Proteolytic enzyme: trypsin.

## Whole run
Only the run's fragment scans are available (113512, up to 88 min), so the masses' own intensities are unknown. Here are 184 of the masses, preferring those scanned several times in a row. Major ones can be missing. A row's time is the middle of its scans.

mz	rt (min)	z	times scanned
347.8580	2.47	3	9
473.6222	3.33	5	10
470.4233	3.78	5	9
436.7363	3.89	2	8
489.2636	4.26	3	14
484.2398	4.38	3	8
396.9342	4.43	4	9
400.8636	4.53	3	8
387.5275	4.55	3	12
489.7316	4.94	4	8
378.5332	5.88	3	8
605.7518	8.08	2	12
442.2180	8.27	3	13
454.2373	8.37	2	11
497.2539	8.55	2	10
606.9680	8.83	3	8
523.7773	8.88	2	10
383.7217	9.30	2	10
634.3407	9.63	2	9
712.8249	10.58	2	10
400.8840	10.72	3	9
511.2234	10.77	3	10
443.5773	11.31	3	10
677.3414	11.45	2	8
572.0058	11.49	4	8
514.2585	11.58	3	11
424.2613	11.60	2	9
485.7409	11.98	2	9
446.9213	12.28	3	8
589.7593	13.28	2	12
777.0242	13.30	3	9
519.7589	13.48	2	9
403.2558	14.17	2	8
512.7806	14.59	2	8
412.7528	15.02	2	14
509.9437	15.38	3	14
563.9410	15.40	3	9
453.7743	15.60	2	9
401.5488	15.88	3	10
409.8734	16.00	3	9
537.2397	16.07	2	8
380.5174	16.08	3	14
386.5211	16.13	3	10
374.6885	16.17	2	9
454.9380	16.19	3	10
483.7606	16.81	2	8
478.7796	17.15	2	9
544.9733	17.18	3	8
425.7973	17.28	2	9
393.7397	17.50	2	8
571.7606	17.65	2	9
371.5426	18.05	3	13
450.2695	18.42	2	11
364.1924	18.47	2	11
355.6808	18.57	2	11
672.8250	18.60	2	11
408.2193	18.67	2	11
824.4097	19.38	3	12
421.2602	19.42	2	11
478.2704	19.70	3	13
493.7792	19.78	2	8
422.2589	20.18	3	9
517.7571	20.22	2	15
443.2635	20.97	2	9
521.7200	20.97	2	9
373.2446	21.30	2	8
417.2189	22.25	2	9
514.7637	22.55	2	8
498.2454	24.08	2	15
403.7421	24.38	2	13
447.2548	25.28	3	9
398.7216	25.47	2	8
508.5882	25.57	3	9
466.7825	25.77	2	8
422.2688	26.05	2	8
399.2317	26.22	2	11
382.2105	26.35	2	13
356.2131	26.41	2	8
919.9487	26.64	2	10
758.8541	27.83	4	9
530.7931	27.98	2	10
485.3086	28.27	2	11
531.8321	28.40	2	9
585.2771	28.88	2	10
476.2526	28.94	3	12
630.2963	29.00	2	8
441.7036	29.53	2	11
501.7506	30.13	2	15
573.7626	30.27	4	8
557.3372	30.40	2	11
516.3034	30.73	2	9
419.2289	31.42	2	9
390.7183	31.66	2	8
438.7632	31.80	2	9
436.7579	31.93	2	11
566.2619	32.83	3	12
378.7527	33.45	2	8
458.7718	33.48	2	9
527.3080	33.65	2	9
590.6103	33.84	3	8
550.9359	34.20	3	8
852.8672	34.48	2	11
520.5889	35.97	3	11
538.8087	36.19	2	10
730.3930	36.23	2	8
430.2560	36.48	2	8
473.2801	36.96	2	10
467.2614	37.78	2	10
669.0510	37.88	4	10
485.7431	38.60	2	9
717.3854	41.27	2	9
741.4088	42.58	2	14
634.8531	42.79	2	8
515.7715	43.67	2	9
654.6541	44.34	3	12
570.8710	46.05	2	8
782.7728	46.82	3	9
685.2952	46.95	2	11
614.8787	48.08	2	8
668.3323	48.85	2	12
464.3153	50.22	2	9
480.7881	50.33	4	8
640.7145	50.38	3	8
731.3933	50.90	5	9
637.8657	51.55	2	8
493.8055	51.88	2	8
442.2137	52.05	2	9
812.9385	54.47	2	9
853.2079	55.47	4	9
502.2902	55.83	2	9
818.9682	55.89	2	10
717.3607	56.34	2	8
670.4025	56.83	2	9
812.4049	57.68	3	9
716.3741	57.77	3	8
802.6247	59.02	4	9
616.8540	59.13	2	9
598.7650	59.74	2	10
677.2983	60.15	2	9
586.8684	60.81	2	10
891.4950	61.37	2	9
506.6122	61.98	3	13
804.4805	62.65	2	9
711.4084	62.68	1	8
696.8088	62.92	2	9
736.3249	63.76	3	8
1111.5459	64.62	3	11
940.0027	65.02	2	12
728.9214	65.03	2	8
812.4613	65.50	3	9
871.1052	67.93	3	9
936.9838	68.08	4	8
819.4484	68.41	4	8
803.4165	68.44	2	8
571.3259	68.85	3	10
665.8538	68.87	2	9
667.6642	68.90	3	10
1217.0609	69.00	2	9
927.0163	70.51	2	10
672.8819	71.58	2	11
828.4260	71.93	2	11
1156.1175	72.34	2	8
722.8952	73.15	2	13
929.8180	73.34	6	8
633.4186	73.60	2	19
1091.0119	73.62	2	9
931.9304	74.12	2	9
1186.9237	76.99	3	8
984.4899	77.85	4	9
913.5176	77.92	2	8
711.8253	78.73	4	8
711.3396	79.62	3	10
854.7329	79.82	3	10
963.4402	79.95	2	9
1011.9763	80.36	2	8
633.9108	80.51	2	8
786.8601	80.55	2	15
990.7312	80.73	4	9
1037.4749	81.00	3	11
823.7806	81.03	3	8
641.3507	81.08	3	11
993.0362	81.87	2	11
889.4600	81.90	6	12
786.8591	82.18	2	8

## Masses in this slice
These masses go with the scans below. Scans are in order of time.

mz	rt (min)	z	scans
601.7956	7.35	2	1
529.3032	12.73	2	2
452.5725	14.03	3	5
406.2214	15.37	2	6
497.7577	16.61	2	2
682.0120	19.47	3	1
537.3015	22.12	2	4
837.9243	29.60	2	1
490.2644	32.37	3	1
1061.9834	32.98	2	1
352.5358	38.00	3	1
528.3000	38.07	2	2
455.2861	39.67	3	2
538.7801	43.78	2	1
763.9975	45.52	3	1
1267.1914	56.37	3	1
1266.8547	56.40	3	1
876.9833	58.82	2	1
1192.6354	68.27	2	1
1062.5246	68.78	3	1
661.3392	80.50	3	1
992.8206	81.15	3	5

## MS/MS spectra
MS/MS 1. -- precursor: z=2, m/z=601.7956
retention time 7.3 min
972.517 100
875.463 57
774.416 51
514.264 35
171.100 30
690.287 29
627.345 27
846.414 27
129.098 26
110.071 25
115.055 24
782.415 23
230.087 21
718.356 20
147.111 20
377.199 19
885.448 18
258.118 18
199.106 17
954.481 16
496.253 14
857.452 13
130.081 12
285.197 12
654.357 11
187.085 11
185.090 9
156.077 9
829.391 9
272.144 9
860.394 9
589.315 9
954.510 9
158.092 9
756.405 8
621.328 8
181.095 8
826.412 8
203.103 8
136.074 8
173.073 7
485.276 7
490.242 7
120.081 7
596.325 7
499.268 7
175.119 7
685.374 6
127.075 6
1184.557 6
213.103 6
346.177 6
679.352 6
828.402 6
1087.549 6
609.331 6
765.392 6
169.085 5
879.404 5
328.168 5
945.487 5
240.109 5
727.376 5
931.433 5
Plausible peptides:
* EGAVQEVM(+15.99)APR, good
Peaks accounted for: y1-NH3 = 158.092, y1 = 175.119, y4 = 490.242, y5 = 589.315, y6-CH4SO = 654.357, y6 = 718.356, y7-CH4SO = 782.415, y7-H2O = 828.402, y7-NH3 = 829.391, y7 = 846.414, b8 = 860.394, b9 = 931.433, y8 = 945.487

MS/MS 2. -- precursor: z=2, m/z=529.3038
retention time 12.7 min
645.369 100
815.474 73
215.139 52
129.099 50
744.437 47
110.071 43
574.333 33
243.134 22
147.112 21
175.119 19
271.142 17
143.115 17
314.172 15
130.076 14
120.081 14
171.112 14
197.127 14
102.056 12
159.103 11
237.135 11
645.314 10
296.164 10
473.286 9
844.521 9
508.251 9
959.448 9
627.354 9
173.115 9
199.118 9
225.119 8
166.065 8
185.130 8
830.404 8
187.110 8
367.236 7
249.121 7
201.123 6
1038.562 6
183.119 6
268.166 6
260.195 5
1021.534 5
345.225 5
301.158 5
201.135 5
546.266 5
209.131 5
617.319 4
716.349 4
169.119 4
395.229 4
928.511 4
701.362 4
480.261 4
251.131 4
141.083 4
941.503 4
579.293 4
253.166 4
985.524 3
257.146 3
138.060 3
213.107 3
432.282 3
Plausible peptides:
* ELAVATQAVR, firm
Peaks accounted for: a1 = 102.056, int(AV) = 171.112, y1 = 175.119, int(LA) = 185.130, a2 = 215.139, b2 = 243.134, b3-H2O = 296.164, b3 = 314.172, y3 = 345.225, b4-H2O = 395.229, y4 = 473.286, y5 = 574.333, y6-H2O = 627.354, y6 = 645.369, y7 = 744.437, y8 = 815.474

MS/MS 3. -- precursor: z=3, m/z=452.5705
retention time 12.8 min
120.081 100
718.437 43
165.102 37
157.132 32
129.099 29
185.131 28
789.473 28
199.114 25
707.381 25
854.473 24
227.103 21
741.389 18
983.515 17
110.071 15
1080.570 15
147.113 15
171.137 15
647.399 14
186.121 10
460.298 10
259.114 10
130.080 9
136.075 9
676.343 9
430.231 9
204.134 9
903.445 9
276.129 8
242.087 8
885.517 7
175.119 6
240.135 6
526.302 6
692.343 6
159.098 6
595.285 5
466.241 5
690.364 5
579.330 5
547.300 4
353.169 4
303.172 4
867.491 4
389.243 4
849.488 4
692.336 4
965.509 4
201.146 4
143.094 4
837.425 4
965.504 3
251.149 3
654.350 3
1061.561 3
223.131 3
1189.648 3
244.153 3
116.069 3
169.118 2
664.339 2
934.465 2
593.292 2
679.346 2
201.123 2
Plausible peptides:
* FQPELSQHLEK, firm
Peaks accounted for: Imm-H = 110.071, Imm-F = 120.081, y1 = 147.113, y3-H2O^2+ = 186.121, y3 = 389.243, int(LSQH) = 466.241, y4 = 526.302, y5 = 654.350, int(PELSQH) = 692.336, y6 = 741.389, y7 = 854.473, y8-H2O = 965.504, y8 = 983.515, y9 = 1080.570

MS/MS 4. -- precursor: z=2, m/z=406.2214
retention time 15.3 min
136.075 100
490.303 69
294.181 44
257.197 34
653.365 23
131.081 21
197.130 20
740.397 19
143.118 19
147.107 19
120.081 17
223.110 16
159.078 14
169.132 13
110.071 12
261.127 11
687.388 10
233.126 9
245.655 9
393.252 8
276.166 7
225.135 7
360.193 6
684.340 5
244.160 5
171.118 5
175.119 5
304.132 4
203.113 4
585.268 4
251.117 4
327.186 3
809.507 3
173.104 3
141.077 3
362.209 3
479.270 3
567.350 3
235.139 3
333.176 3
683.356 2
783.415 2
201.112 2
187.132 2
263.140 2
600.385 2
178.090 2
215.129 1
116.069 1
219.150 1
Plausible peptides:
* ASYPVFK, firm
Peaks accounted for: Imm-F = 120.081, a2 = 131.081, Imm-Y = 136.075, b2 = 159.078, int(PV-CO) = 169.132, int(PV) = 197.130, y4^2+ = 245.655, y2 = 294.181, b3-H2O = 304.132, y5^2+ = 327.186, int(YPV) = 360.193, y3 = 393.252, y4 = 490.303, y5 = 653.365, y6 = 740.397

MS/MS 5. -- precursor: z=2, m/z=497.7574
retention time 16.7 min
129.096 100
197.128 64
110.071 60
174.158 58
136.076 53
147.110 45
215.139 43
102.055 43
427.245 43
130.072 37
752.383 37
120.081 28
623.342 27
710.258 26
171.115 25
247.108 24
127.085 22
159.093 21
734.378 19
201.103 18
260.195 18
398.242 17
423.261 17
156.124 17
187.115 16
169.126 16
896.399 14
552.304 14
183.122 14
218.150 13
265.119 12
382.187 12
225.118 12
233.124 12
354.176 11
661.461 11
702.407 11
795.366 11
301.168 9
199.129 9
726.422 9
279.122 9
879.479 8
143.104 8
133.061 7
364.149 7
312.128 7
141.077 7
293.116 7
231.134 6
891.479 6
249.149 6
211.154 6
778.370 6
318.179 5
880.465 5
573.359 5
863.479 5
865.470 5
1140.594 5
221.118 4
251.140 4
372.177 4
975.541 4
Plausible peptides:
* EIEAEYLK, firm
Peaks accounted for: a1 = 102.055, Imm-Y = 136.076, a2 = 215.139, y2 = 260.195, int(AEY) = 364.149, b3 = 372.177, y3 = 423.261, y4 = 552.304, y5 = 623.342, y6-H2O = 734.378, y6 = 752.383, y7 = 865.470

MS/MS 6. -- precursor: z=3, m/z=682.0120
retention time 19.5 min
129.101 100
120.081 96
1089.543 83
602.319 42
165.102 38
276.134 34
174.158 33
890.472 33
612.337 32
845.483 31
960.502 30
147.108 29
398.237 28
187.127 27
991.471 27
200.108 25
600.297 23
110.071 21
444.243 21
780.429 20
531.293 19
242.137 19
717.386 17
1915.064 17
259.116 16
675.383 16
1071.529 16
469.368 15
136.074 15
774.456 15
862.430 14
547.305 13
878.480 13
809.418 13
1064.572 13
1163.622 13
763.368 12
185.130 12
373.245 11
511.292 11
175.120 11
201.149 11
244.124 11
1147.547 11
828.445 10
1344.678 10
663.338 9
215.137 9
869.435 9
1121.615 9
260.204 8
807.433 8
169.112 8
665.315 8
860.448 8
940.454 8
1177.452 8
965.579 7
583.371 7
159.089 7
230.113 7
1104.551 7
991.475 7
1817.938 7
Plausible peptides:
* KYVDEQVELADAAPAPEAK, good
Peaks accounted for: y1-H2O = 129.101, Imm-Y = 136.074, y4 = 444.243, y6 = 612.337, b6 = 763.368, b7 = 862.430, y9 = 869.435, b18-H2O^2+ = 940.454, b8 = 991.471, b9 = 1104.551

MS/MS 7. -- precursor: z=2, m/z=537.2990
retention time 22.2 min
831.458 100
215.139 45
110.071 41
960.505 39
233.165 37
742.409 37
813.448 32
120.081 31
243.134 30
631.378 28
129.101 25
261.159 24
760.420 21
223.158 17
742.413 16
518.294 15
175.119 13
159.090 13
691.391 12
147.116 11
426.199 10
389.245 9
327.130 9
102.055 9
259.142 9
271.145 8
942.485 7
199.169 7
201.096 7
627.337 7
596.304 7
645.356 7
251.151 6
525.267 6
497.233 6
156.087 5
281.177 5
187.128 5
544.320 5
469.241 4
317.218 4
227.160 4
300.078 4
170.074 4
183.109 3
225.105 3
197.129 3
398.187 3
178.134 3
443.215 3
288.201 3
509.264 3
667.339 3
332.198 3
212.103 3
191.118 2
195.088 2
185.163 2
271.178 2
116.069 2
Plausible peptides:
* LEAELETIR, good
Peaks accounted for: Imm-E = 102.055, y1 = 175.119, a2 = 215.139, b2 = 243.134, y2-NH3 = 271.178, y2 = 288.201, b4 = 443.215, y4 = 518.294, y5 = 631.378, y6-H2O = 742.409, y6 = 760.420, y7-H2O = 813.448, y7 = 831.458, y8-H2O = 942.485, y8 = 960.505

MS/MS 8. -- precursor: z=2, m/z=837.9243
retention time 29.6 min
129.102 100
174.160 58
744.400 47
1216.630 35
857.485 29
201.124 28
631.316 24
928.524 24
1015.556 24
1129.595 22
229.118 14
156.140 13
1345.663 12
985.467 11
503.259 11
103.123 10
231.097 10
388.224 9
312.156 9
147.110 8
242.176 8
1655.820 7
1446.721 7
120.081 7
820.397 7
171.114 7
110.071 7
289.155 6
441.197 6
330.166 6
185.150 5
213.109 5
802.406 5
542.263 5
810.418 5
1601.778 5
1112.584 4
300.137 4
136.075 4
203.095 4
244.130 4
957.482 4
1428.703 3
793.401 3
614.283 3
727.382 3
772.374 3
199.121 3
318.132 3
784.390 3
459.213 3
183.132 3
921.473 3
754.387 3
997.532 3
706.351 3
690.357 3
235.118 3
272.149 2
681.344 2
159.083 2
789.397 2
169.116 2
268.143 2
Plausible peptides:
* DITESNSAIIQDVNR, good
Peaks accounted for: a2 = 201.124, b2 = 229.118, int(TE) = 231.097, b3-H2O = 312.156, int(TES) = 318.132, b3 = 330.166, b4-H2O = 441.197, b4 = 459.213, y4 = 503.259, y5 = 631.316, y6-NH3 = 727.382, y6 = 744.400, y7 = 857.485, y8 = 928.524, y9 = 1015.556, y10 = 1129.595, y11 = 1216.630, y12 = 1345.663, y13-H2O = 1428.703, y13 = 1446.721

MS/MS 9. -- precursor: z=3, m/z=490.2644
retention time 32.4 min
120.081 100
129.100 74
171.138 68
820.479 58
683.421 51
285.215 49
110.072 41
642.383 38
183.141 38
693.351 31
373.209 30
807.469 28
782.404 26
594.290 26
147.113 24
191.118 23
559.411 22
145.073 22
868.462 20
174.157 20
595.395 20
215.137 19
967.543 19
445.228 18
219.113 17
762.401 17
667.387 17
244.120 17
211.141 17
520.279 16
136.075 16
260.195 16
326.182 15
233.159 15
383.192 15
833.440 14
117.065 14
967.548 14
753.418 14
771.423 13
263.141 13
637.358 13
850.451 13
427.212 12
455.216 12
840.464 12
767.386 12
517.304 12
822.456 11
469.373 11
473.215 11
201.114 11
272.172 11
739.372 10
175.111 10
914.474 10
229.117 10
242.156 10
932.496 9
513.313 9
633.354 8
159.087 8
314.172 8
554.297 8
Plausible peptides:
* SGNEIFHGLIQPR at M+1, fair
Peaks accounted for: Imm-H = 110.072, a2 = 117.065, Imm-F = 120.081, y2 = 272.172, y4 = 513.313, y6 = 683.421, y7 = 820.479, y8 = 967.548

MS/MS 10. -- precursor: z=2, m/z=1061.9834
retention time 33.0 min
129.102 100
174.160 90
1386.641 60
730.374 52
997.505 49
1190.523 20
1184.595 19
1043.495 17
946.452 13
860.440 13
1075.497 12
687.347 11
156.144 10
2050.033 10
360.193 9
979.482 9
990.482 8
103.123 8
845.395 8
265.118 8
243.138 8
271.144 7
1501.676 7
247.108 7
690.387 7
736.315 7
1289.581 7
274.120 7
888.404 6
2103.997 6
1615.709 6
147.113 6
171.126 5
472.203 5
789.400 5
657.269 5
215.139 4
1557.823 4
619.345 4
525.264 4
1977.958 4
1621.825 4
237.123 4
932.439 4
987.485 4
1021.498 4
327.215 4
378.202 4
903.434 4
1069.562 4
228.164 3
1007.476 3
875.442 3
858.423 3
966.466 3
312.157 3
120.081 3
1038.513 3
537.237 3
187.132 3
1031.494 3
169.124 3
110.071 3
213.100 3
Plausible peptides:
* YTLENDPVDETDPESLER at M+1, firm
Peaks accounted for: a2 = 237.123, b2-H2O = 247.108, b2 = 265.118, int(DPV) = 312.157, b3-H2O = 360.193, b3 = 378.202, int(LEND) = 472.203, int(PVDETD) = 657.269, y6 = 730.374, b6 = 736.315, y7 = 845.395, b8 = 932.439, y8 = 946.452, y9 = 1075.497, y10 = 1190.523, y11 = 1289.581, y12 = 1386.641, y13 = 1501.676, y14 = 1615.709

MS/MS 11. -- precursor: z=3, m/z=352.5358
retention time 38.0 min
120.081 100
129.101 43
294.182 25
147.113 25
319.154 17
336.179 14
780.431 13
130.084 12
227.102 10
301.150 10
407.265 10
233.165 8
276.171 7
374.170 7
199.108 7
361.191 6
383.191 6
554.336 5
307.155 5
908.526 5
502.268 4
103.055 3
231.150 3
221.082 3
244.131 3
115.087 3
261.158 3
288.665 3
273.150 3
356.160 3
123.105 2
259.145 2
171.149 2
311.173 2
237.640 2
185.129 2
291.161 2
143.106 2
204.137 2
Plausible peptides:
* FKPEFLFK, firm
Peaks accounted for: Imm-F = 120.081, y1-NH3 = 130.084, y1 = 147.113, int(PE-CO) = 199.108, y3^2+ = 204.137, int(PE) = 227.102, int(FL-CO) = 233.165, b2-NH3 = 259.145, int(FL) = 261.158, b2 = 276.171, y2 = 294.182, int(PEF-H2O) = 356.160, int(PEF) = 374.170, y3 = 407.265, b4 = 502.268, y4 = 554.336, y6 = 780.431, y7 = 908.526

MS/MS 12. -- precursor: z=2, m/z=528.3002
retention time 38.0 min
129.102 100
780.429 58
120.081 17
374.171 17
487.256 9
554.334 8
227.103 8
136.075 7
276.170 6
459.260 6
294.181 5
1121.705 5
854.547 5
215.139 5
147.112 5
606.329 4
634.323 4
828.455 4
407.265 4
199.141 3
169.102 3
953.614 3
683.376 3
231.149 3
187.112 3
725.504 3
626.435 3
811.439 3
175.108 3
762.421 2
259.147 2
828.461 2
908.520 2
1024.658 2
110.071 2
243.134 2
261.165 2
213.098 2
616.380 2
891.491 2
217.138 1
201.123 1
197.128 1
The same neutral mass as scan 11, at another charge and at about the same time. Shared peaks include that scan's b2, y1, y2, y3, y4, y6 and y7.
Plausible peptides:
* FKPEFLFK, firm
Peaks accounted for: Imm-F = 120.081, y1-H2O = 129.102, y1 = 147.112, b2-NH3 = 259.147, b2 = 276.170, y2 = 294.181, int(PEF) = 374.171, y3 = 407.265, int(PEFL) = 487.256, y4 = 554.334, int(PEFLF) = 634.323, y5 = 683.376, b6 = 762.421, y6 = 780.429, y7 = 908.520

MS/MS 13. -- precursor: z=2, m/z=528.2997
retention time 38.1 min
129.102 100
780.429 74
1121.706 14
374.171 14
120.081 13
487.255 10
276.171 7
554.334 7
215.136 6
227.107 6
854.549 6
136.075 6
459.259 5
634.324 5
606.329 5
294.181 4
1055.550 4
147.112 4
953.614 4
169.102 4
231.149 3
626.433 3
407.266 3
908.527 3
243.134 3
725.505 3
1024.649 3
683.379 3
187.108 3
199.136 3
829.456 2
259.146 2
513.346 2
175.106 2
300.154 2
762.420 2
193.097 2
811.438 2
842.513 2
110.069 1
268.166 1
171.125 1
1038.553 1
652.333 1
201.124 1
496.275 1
Same neutral mass as scan 11, in a different charge state and at about the same time. Recurring here: that scan's b2, y1, y2, y3, y4, y6 and y7.
Plausible peptides:
* FKPEFLFK, firm
Peaks accounted for: Imm-F = 120.081, y1-H2O = 129.102, y1 = 147.112, b2-NH3 = 259.146, b2 = 276.171, y2 = 294.181, int(PEF) = 374.171, y3 = 407.266, int(PEFL) = 487.255, y4 = 554.334, int(PEFLF) = 634.324, y5 = 683.379, b6 = 762.420, y6 = 780.429, y7 = 908.527

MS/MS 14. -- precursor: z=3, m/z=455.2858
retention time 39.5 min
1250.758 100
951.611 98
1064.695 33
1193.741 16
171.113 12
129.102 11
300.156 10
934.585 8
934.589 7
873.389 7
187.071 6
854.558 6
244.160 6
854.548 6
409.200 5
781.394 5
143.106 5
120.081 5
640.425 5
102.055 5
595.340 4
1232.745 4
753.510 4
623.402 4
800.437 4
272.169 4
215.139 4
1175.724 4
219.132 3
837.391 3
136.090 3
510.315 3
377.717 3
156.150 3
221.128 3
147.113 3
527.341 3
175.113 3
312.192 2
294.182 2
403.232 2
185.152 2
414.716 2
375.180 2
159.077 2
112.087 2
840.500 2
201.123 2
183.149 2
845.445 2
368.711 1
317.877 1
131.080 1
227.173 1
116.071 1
Plausible peptides:
* IGELPTLIVRPR, firm
Peaks accounted for: Imm-E = 102.055, Imm-R-NH3 = 112.087, int(GE-CO) = 159.077, b2 = 171.113, int(GE) = 187.071, int(TL) = 215.139, int(LI) = 227.173, y2 = 272.169, int(LPT-H2O) = 294.182, b3 = 300.156, int(LPT) = 312.192, y4-NH3 = 510.315, y4 = 527.341, y5-NH3 = 623.402, y5 = 640.425, y6 = 753.510, y7 = 854.558, y8-NH3 = 934.585, y8 = 951.611, y9 = 1064.695, y10-H2O = 1175.724, y10 = 1193.741, y11-H2O = 1232.745, y11 = 1250.758

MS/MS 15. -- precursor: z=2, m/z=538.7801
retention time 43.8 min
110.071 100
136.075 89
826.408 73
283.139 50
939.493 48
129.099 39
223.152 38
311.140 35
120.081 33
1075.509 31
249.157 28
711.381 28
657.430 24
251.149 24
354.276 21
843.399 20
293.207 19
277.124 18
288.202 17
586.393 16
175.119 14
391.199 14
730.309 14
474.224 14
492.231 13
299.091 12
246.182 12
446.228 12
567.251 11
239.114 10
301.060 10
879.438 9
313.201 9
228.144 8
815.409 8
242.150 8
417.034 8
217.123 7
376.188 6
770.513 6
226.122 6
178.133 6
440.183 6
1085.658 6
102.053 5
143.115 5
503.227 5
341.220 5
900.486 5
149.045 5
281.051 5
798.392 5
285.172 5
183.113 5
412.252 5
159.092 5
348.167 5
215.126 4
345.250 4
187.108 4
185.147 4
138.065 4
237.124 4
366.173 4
Plausible peptides:
* HLDFFELR, firm
Peaks accounted for: Imm-E = 102.053, Imm-H = 110.071, Imm-F = 120.081, y1 = 175.119, a2 = 223.152, b2 = 251.149, y2 = 288.202, b3-H2O = 348.167, b3 = 366.173, int(LDF) = 376.188, y5 = 711.381, y6 = 826.408, y7 = 939.493

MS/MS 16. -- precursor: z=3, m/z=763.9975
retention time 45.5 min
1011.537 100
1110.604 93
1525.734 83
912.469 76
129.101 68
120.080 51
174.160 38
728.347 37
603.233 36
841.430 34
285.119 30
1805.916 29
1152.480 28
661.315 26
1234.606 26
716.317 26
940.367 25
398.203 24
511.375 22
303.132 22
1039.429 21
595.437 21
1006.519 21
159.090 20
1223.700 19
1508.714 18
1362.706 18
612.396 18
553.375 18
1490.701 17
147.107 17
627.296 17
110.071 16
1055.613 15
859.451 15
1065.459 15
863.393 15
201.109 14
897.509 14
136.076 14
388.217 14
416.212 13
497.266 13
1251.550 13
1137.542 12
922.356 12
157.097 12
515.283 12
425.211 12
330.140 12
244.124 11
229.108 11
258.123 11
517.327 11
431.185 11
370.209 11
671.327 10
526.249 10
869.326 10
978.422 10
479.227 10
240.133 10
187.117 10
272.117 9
Plausible peptides:
* GVM(+15.99)GYTEDAVVSSDFLGDTHSS, firm
Peaks accounted for: Imm-H = 110.071, Imm-F = 120.080, a2 = 129.101, Imm-Y = 136.076, b2 = 157.097, b3-CH4SO = 240.133, y3 = 330.140, y4 = 431.185, y6 = 603.233, y7 = 716.317, y8 = 863.393, b8 = 869.326, b9-H2O = 922.356, b9 = 940.367, y9 = 978.422, b10 = 1039.429, y10 = 1065.459, y11 = 1152.480, y12 = 1251.550

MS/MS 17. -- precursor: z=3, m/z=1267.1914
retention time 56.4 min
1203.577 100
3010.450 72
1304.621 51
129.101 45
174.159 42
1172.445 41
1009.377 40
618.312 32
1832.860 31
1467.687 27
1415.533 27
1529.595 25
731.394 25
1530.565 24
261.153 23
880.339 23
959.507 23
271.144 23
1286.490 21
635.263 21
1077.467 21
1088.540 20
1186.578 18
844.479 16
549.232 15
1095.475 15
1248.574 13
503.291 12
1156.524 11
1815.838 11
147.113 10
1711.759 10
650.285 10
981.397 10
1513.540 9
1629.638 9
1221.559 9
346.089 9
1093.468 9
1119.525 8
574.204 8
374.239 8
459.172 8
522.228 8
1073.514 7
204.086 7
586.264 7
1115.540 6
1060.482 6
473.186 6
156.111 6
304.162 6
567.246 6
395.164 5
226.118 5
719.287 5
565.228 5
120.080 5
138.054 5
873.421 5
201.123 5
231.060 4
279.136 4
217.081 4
Plausible peptides:
* SRYDQDDEYNEDVDDDLDEYTDEDLLDEINK at M+1, firm
Peaks accounted for: y1-H2O = 129.101, y1 = 147.113, int(TD) = 217.081, int(DD) = 231.060, y2 = 261.153, int(DDD) = 346.089, y3 = 374.239, int(EDVD) = 459.172, int(DLDE) = 473.186, y4 = 503.291, b4 = 522.228, y5 = 618.312, b5 = 650.285, y6 = 731.394, y7 = 844.479, b7 = 880.339, y8 = 959.507, a8 = 981.397, b8 = 1009.377, y9 = 1088.540, b9 = 1172.445, y10 = 1203.577, b10 = 1286.490, y11 = 1304.621, b11 = 1415.533, y12 = 1467.687, b12-NH3 = 1513.540, b12 = 1530.565, b13 = 1629.638, y14 = 1711.759

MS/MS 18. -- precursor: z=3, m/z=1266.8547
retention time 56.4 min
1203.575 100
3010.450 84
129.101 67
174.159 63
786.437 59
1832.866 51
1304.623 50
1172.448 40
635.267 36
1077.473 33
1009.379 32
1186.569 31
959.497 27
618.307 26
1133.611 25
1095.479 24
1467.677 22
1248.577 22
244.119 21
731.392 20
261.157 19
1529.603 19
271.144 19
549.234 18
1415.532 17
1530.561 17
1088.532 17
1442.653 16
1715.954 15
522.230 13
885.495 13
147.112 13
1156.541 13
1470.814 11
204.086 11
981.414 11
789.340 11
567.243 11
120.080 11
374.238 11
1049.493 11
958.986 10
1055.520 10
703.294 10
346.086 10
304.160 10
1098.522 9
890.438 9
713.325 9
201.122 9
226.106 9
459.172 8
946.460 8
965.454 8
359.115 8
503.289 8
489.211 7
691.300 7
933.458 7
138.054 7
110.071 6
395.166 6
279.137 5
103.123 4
Plausible peptides:
* SRYDQDDEYNEDVDDDLDEYTDEDLLDEINK, firm
Peaks accounted for: y1-H2O = 129.101, y1 = 147.112, y2 = 261.157, int(DDD) = 346.086, y3 = 374.238, int(EDVD) = 459.172, y4 = 503.289, b4 = 522.230, y5 = 618.307, y6 = 731.392, y8 = 959.497, b8 = 1009.379, y9 = 1088.532, b9 = 1172.448, y10 = 1203.575, y11 = 1304.623, b11 = 1415.532, y12 = 1467.677, b12 = 1530.561

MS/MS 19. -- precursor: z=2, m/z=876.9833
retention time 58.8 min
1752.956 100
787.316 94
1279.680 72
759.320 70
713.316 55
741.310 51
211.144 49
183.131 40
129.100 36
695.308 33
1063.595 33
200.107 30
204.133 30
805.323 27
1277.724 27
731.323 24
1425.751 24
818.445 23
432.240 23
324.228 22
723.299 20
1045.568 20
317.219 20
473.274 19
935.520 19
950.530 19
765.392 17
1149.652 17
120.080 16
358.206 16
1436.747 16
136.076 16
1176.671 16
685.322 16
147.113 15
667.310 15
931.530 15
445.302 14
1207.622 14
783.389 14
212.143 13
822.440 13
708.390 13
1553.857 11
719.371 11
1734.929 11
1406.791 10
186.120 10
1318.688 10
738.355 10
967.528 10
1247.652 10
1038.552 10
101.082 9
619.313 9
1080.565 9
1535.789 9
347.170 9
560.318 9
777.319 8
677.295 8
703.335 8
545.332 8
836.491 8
Plausible peptides:
* AQFETILNYIDIGKK, good
Peaks accounted for: Imm-F = 120.080, Imm-Y = 136.076, y1 = 147.113, b2 = 200.107, b3 = 347.170, y7 = 836.491, y8 = 950.530, y9 = 1063.595, y11 = 1277.724, y12 = 1406.791, y13 = 1553.857, precursor = 1752.956

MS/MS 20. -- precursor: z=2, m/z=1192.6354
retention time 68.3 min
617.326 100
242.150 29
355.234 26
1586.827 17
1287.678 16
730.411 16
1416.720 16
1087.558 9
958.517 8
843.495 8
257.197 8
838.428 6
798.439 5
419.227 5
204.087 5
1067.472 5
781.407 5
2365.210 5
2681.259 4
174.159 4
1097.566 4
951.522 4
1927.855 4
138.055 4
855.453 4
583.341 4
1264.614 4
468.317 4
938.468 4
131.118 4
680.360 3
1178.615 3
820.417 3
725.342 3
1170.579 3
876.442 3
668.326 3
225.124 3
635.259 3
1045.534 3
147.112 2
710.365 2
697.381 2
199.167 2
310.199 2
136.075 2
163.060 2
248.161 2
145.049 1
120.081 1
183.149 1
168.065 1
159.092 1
Plausible peptides:
* LQLIDNTGLEVTEDLLPTGNTK, firm
Peaks accounted for: y1 = 147.112, b2-NH3 = 225.124, b2 = 242.150, y2 = 248.161, b3 = 355.234, y4 = 419.227, b4 = 468.317, b5 = 583.341, y6 = 617.326, b6-NH3 = 680.360, b6 = 697.381, y7 = 730.411, b7-NH3 = 781.407, b7 = 798.439, b8-NH3 = 838.428, y8 = 843.495, b8 = 855.453, b9-NH3 = 951.522, y9 = 958.517, y10 = 1087.558, b10 = 1097.566, y11-H2O = 1170.579, y12 = 1287.678, y13 = 1416.720, y15 = 1586.827

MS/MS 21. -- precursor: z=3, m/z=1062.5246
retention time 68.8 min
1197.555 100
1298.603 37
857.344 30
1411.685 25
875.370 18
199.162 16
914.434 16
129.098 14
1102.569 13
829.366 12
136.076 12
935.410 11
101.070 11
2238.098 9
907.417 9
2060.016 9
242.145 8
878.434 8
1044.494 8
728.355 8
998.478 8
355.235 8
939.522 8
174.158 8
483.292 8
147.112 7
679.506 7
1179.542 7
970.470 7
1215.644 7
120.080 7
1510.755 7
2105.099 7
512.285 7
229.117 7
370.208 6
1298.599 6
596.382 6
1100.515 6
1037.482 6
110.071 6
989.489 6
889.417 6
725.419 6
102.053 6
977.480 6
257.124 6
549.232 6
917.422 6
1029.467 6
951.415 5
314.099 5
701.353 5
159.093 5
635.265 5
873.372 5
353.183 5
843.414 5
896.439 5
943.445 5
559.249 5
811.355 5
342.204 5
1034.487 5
Plausible peptides:
* ILQQLEVDYIDESEVLTPADWSEHIDK, firm
Peaks accounted for: Imm-Q = 101.070, Imm-H = 110.071, Imm-Y = 136.076, y1 = 147.112, Imm-W = 159.093, int(EV) = 229.117, int(QQ) = 257.124, int(LEV) = 342.204, b3 = 355.235, int(LQQ) = 370.208, b4 = 483.292, y4 = 512.285, b5 = 596.382, b6 = 725.419, y6 = 728.355, y7-H2O = 896.439, y7 = 914.434, b8 = 939.522, y8 = 1029.467, y9 = 1100.515, b9 = 1102.569, y10-H2O = 1179.542, y10 = 1197.555, b10 = 1215.644, y11 = 1298.603, y12 = 1411.685, y13 = 1510.755

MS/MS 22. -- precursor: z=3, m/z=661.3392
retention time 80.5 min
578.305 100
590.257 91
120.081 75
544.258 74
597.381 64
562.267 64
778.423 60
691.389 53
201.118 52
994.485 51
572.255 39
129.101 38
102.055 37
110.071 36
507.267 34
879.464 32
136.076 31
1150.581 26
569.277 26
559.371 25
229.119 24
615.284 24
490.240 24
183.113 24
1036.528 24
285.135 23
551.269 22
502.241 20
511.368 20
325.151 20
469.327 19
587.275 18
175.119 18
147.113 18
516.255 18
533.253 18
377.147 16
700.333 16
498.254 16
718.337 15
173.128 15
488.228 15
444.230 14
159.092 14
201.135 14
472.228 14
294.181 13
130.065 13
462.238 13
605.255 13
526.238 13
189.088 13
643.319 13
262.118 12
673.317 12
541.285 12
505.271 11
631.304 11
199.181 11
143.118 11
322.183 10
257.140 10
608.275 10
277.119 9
Plausible peptides:
* EVNFDLIGVDTSIANAFR at M+1, firm
Peaks accounted for: a1 = 102.055, Imm-F = 120.081, y1 = 175.119, b2 = 229.119, y2 = 322.183, b3-H2O = 325.151, int(NFD) = 377.147, y4-NH3 = 490.240, y4 = 507.267, y5 = 578.305, b5 = 605.255, y6 = 691.389, b6-H2O = 700.333, b6 = 718.337, y7 = 778.423, y8 = 879.464, y9 = 994.485, y11 = 1150.581

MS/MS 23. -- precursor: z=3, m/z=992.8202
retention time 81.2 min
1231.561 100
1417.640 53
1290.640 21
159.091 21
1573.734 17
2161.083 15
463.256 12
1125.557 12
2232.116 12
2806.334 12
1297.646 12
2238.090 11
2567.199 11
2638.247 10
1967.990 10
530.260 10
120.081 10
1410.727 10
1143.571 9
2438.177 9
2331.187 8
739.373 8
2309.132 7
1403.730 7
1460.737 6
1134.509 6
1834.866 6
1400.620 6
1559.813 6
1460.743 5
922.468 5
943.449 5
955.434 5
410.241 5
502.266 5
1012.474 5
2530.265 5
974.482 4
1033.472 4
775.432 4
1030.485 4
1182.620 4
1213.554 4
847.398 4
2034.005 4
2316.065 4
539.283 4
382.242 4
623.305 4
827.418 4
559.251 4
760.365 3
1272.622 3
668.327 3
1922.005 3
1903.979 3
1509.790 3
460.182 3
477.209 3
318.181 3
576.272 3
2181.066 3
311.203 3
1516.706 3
Plausible peptides:
* LGPAAEEAGFSIFLGVWPTDASHFAEEK, firm
Peaks accounted for: Imm-F = 120.081, Imm-W = 159.091, int(FLG) = 318.181, b5 = 410.241, b6 = 539.283, y10-NH3^2+ = 559.251, y5 = 623.305, b7 = 668.327, b8 = 739.373, y6 = 760.365, y7 = 847.398, b10 = 943.449, b11-H2O = 1012.474, b11 = 1030.485, y9 = 1033.472, b12-H2O = 1125.557, y10 = 1134.509, b12 = 1143.571, y11-H2O = 1213.554, y11 = 1231.561, b13-H2O = 1272.622, b13 = 1290.640, y12-NH3 = 1400.620, b14 = 1403.730, y12 = 1417.640, b15 = 1460.743, y13 = 1516.706, b16 = 1559.813, y14 = 1573.734, y18 = 2034.005, y19 = 2181.066, y20 = 2238.090, y21 = 2309.132, y22 = 2438.177, y23 = 2567.199, y24 = 2638.247, y26 = 2806.334

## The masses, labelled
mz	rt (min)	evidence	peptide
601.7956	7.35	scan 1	EGAVQEVM(+15.99)APR
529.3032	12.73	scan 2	ELAVATQAVR
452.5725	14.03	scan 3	FQPELSQHLEK
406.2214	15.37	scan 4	ASYPVFK
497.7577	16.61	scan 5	EIEAEYLK
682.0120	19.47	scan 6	KYVDEQVELADAAPAPEAK
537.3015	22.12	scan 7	LEAELETIR
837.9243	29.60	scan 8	DITESNSAIIQDVNR
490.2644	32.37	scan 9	SGNEIFHGLIQPR at M+1 (uncertain)
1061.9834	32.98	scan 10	YTLENDPVDETDPESLER at M+1
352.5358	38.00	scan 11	FKPEFLFK
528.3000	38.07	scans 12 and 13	FKPEFLFK
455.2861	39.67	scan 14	IGELPTLIVRPR
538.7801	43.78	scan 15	HLDFFELR
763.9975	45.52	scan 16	GVM(+15.99)GYTEDAVVSSDFLGDTHSS
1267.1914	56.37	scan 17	SRYDQDDEYNEDVDDDLDEYTDEDLLDEINK at M+1
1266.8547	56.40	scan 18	SRYDQDDEYNEDVDDDLDEYTDEDLLDEINK
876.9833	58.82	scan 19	AQFETILNYIDIGKK
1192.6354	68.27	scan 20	LQLIDNTGLEVTEDLLPTGNTK
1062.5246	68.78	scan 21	ILQQLEVDYIDESEVLTPADWSEHIDK
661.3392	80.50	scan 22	EVNFDLIGVDTSIANAFR at M+1
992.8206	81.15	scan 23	LGPAAEEAGFSIFLGVWPTDASHFAEEK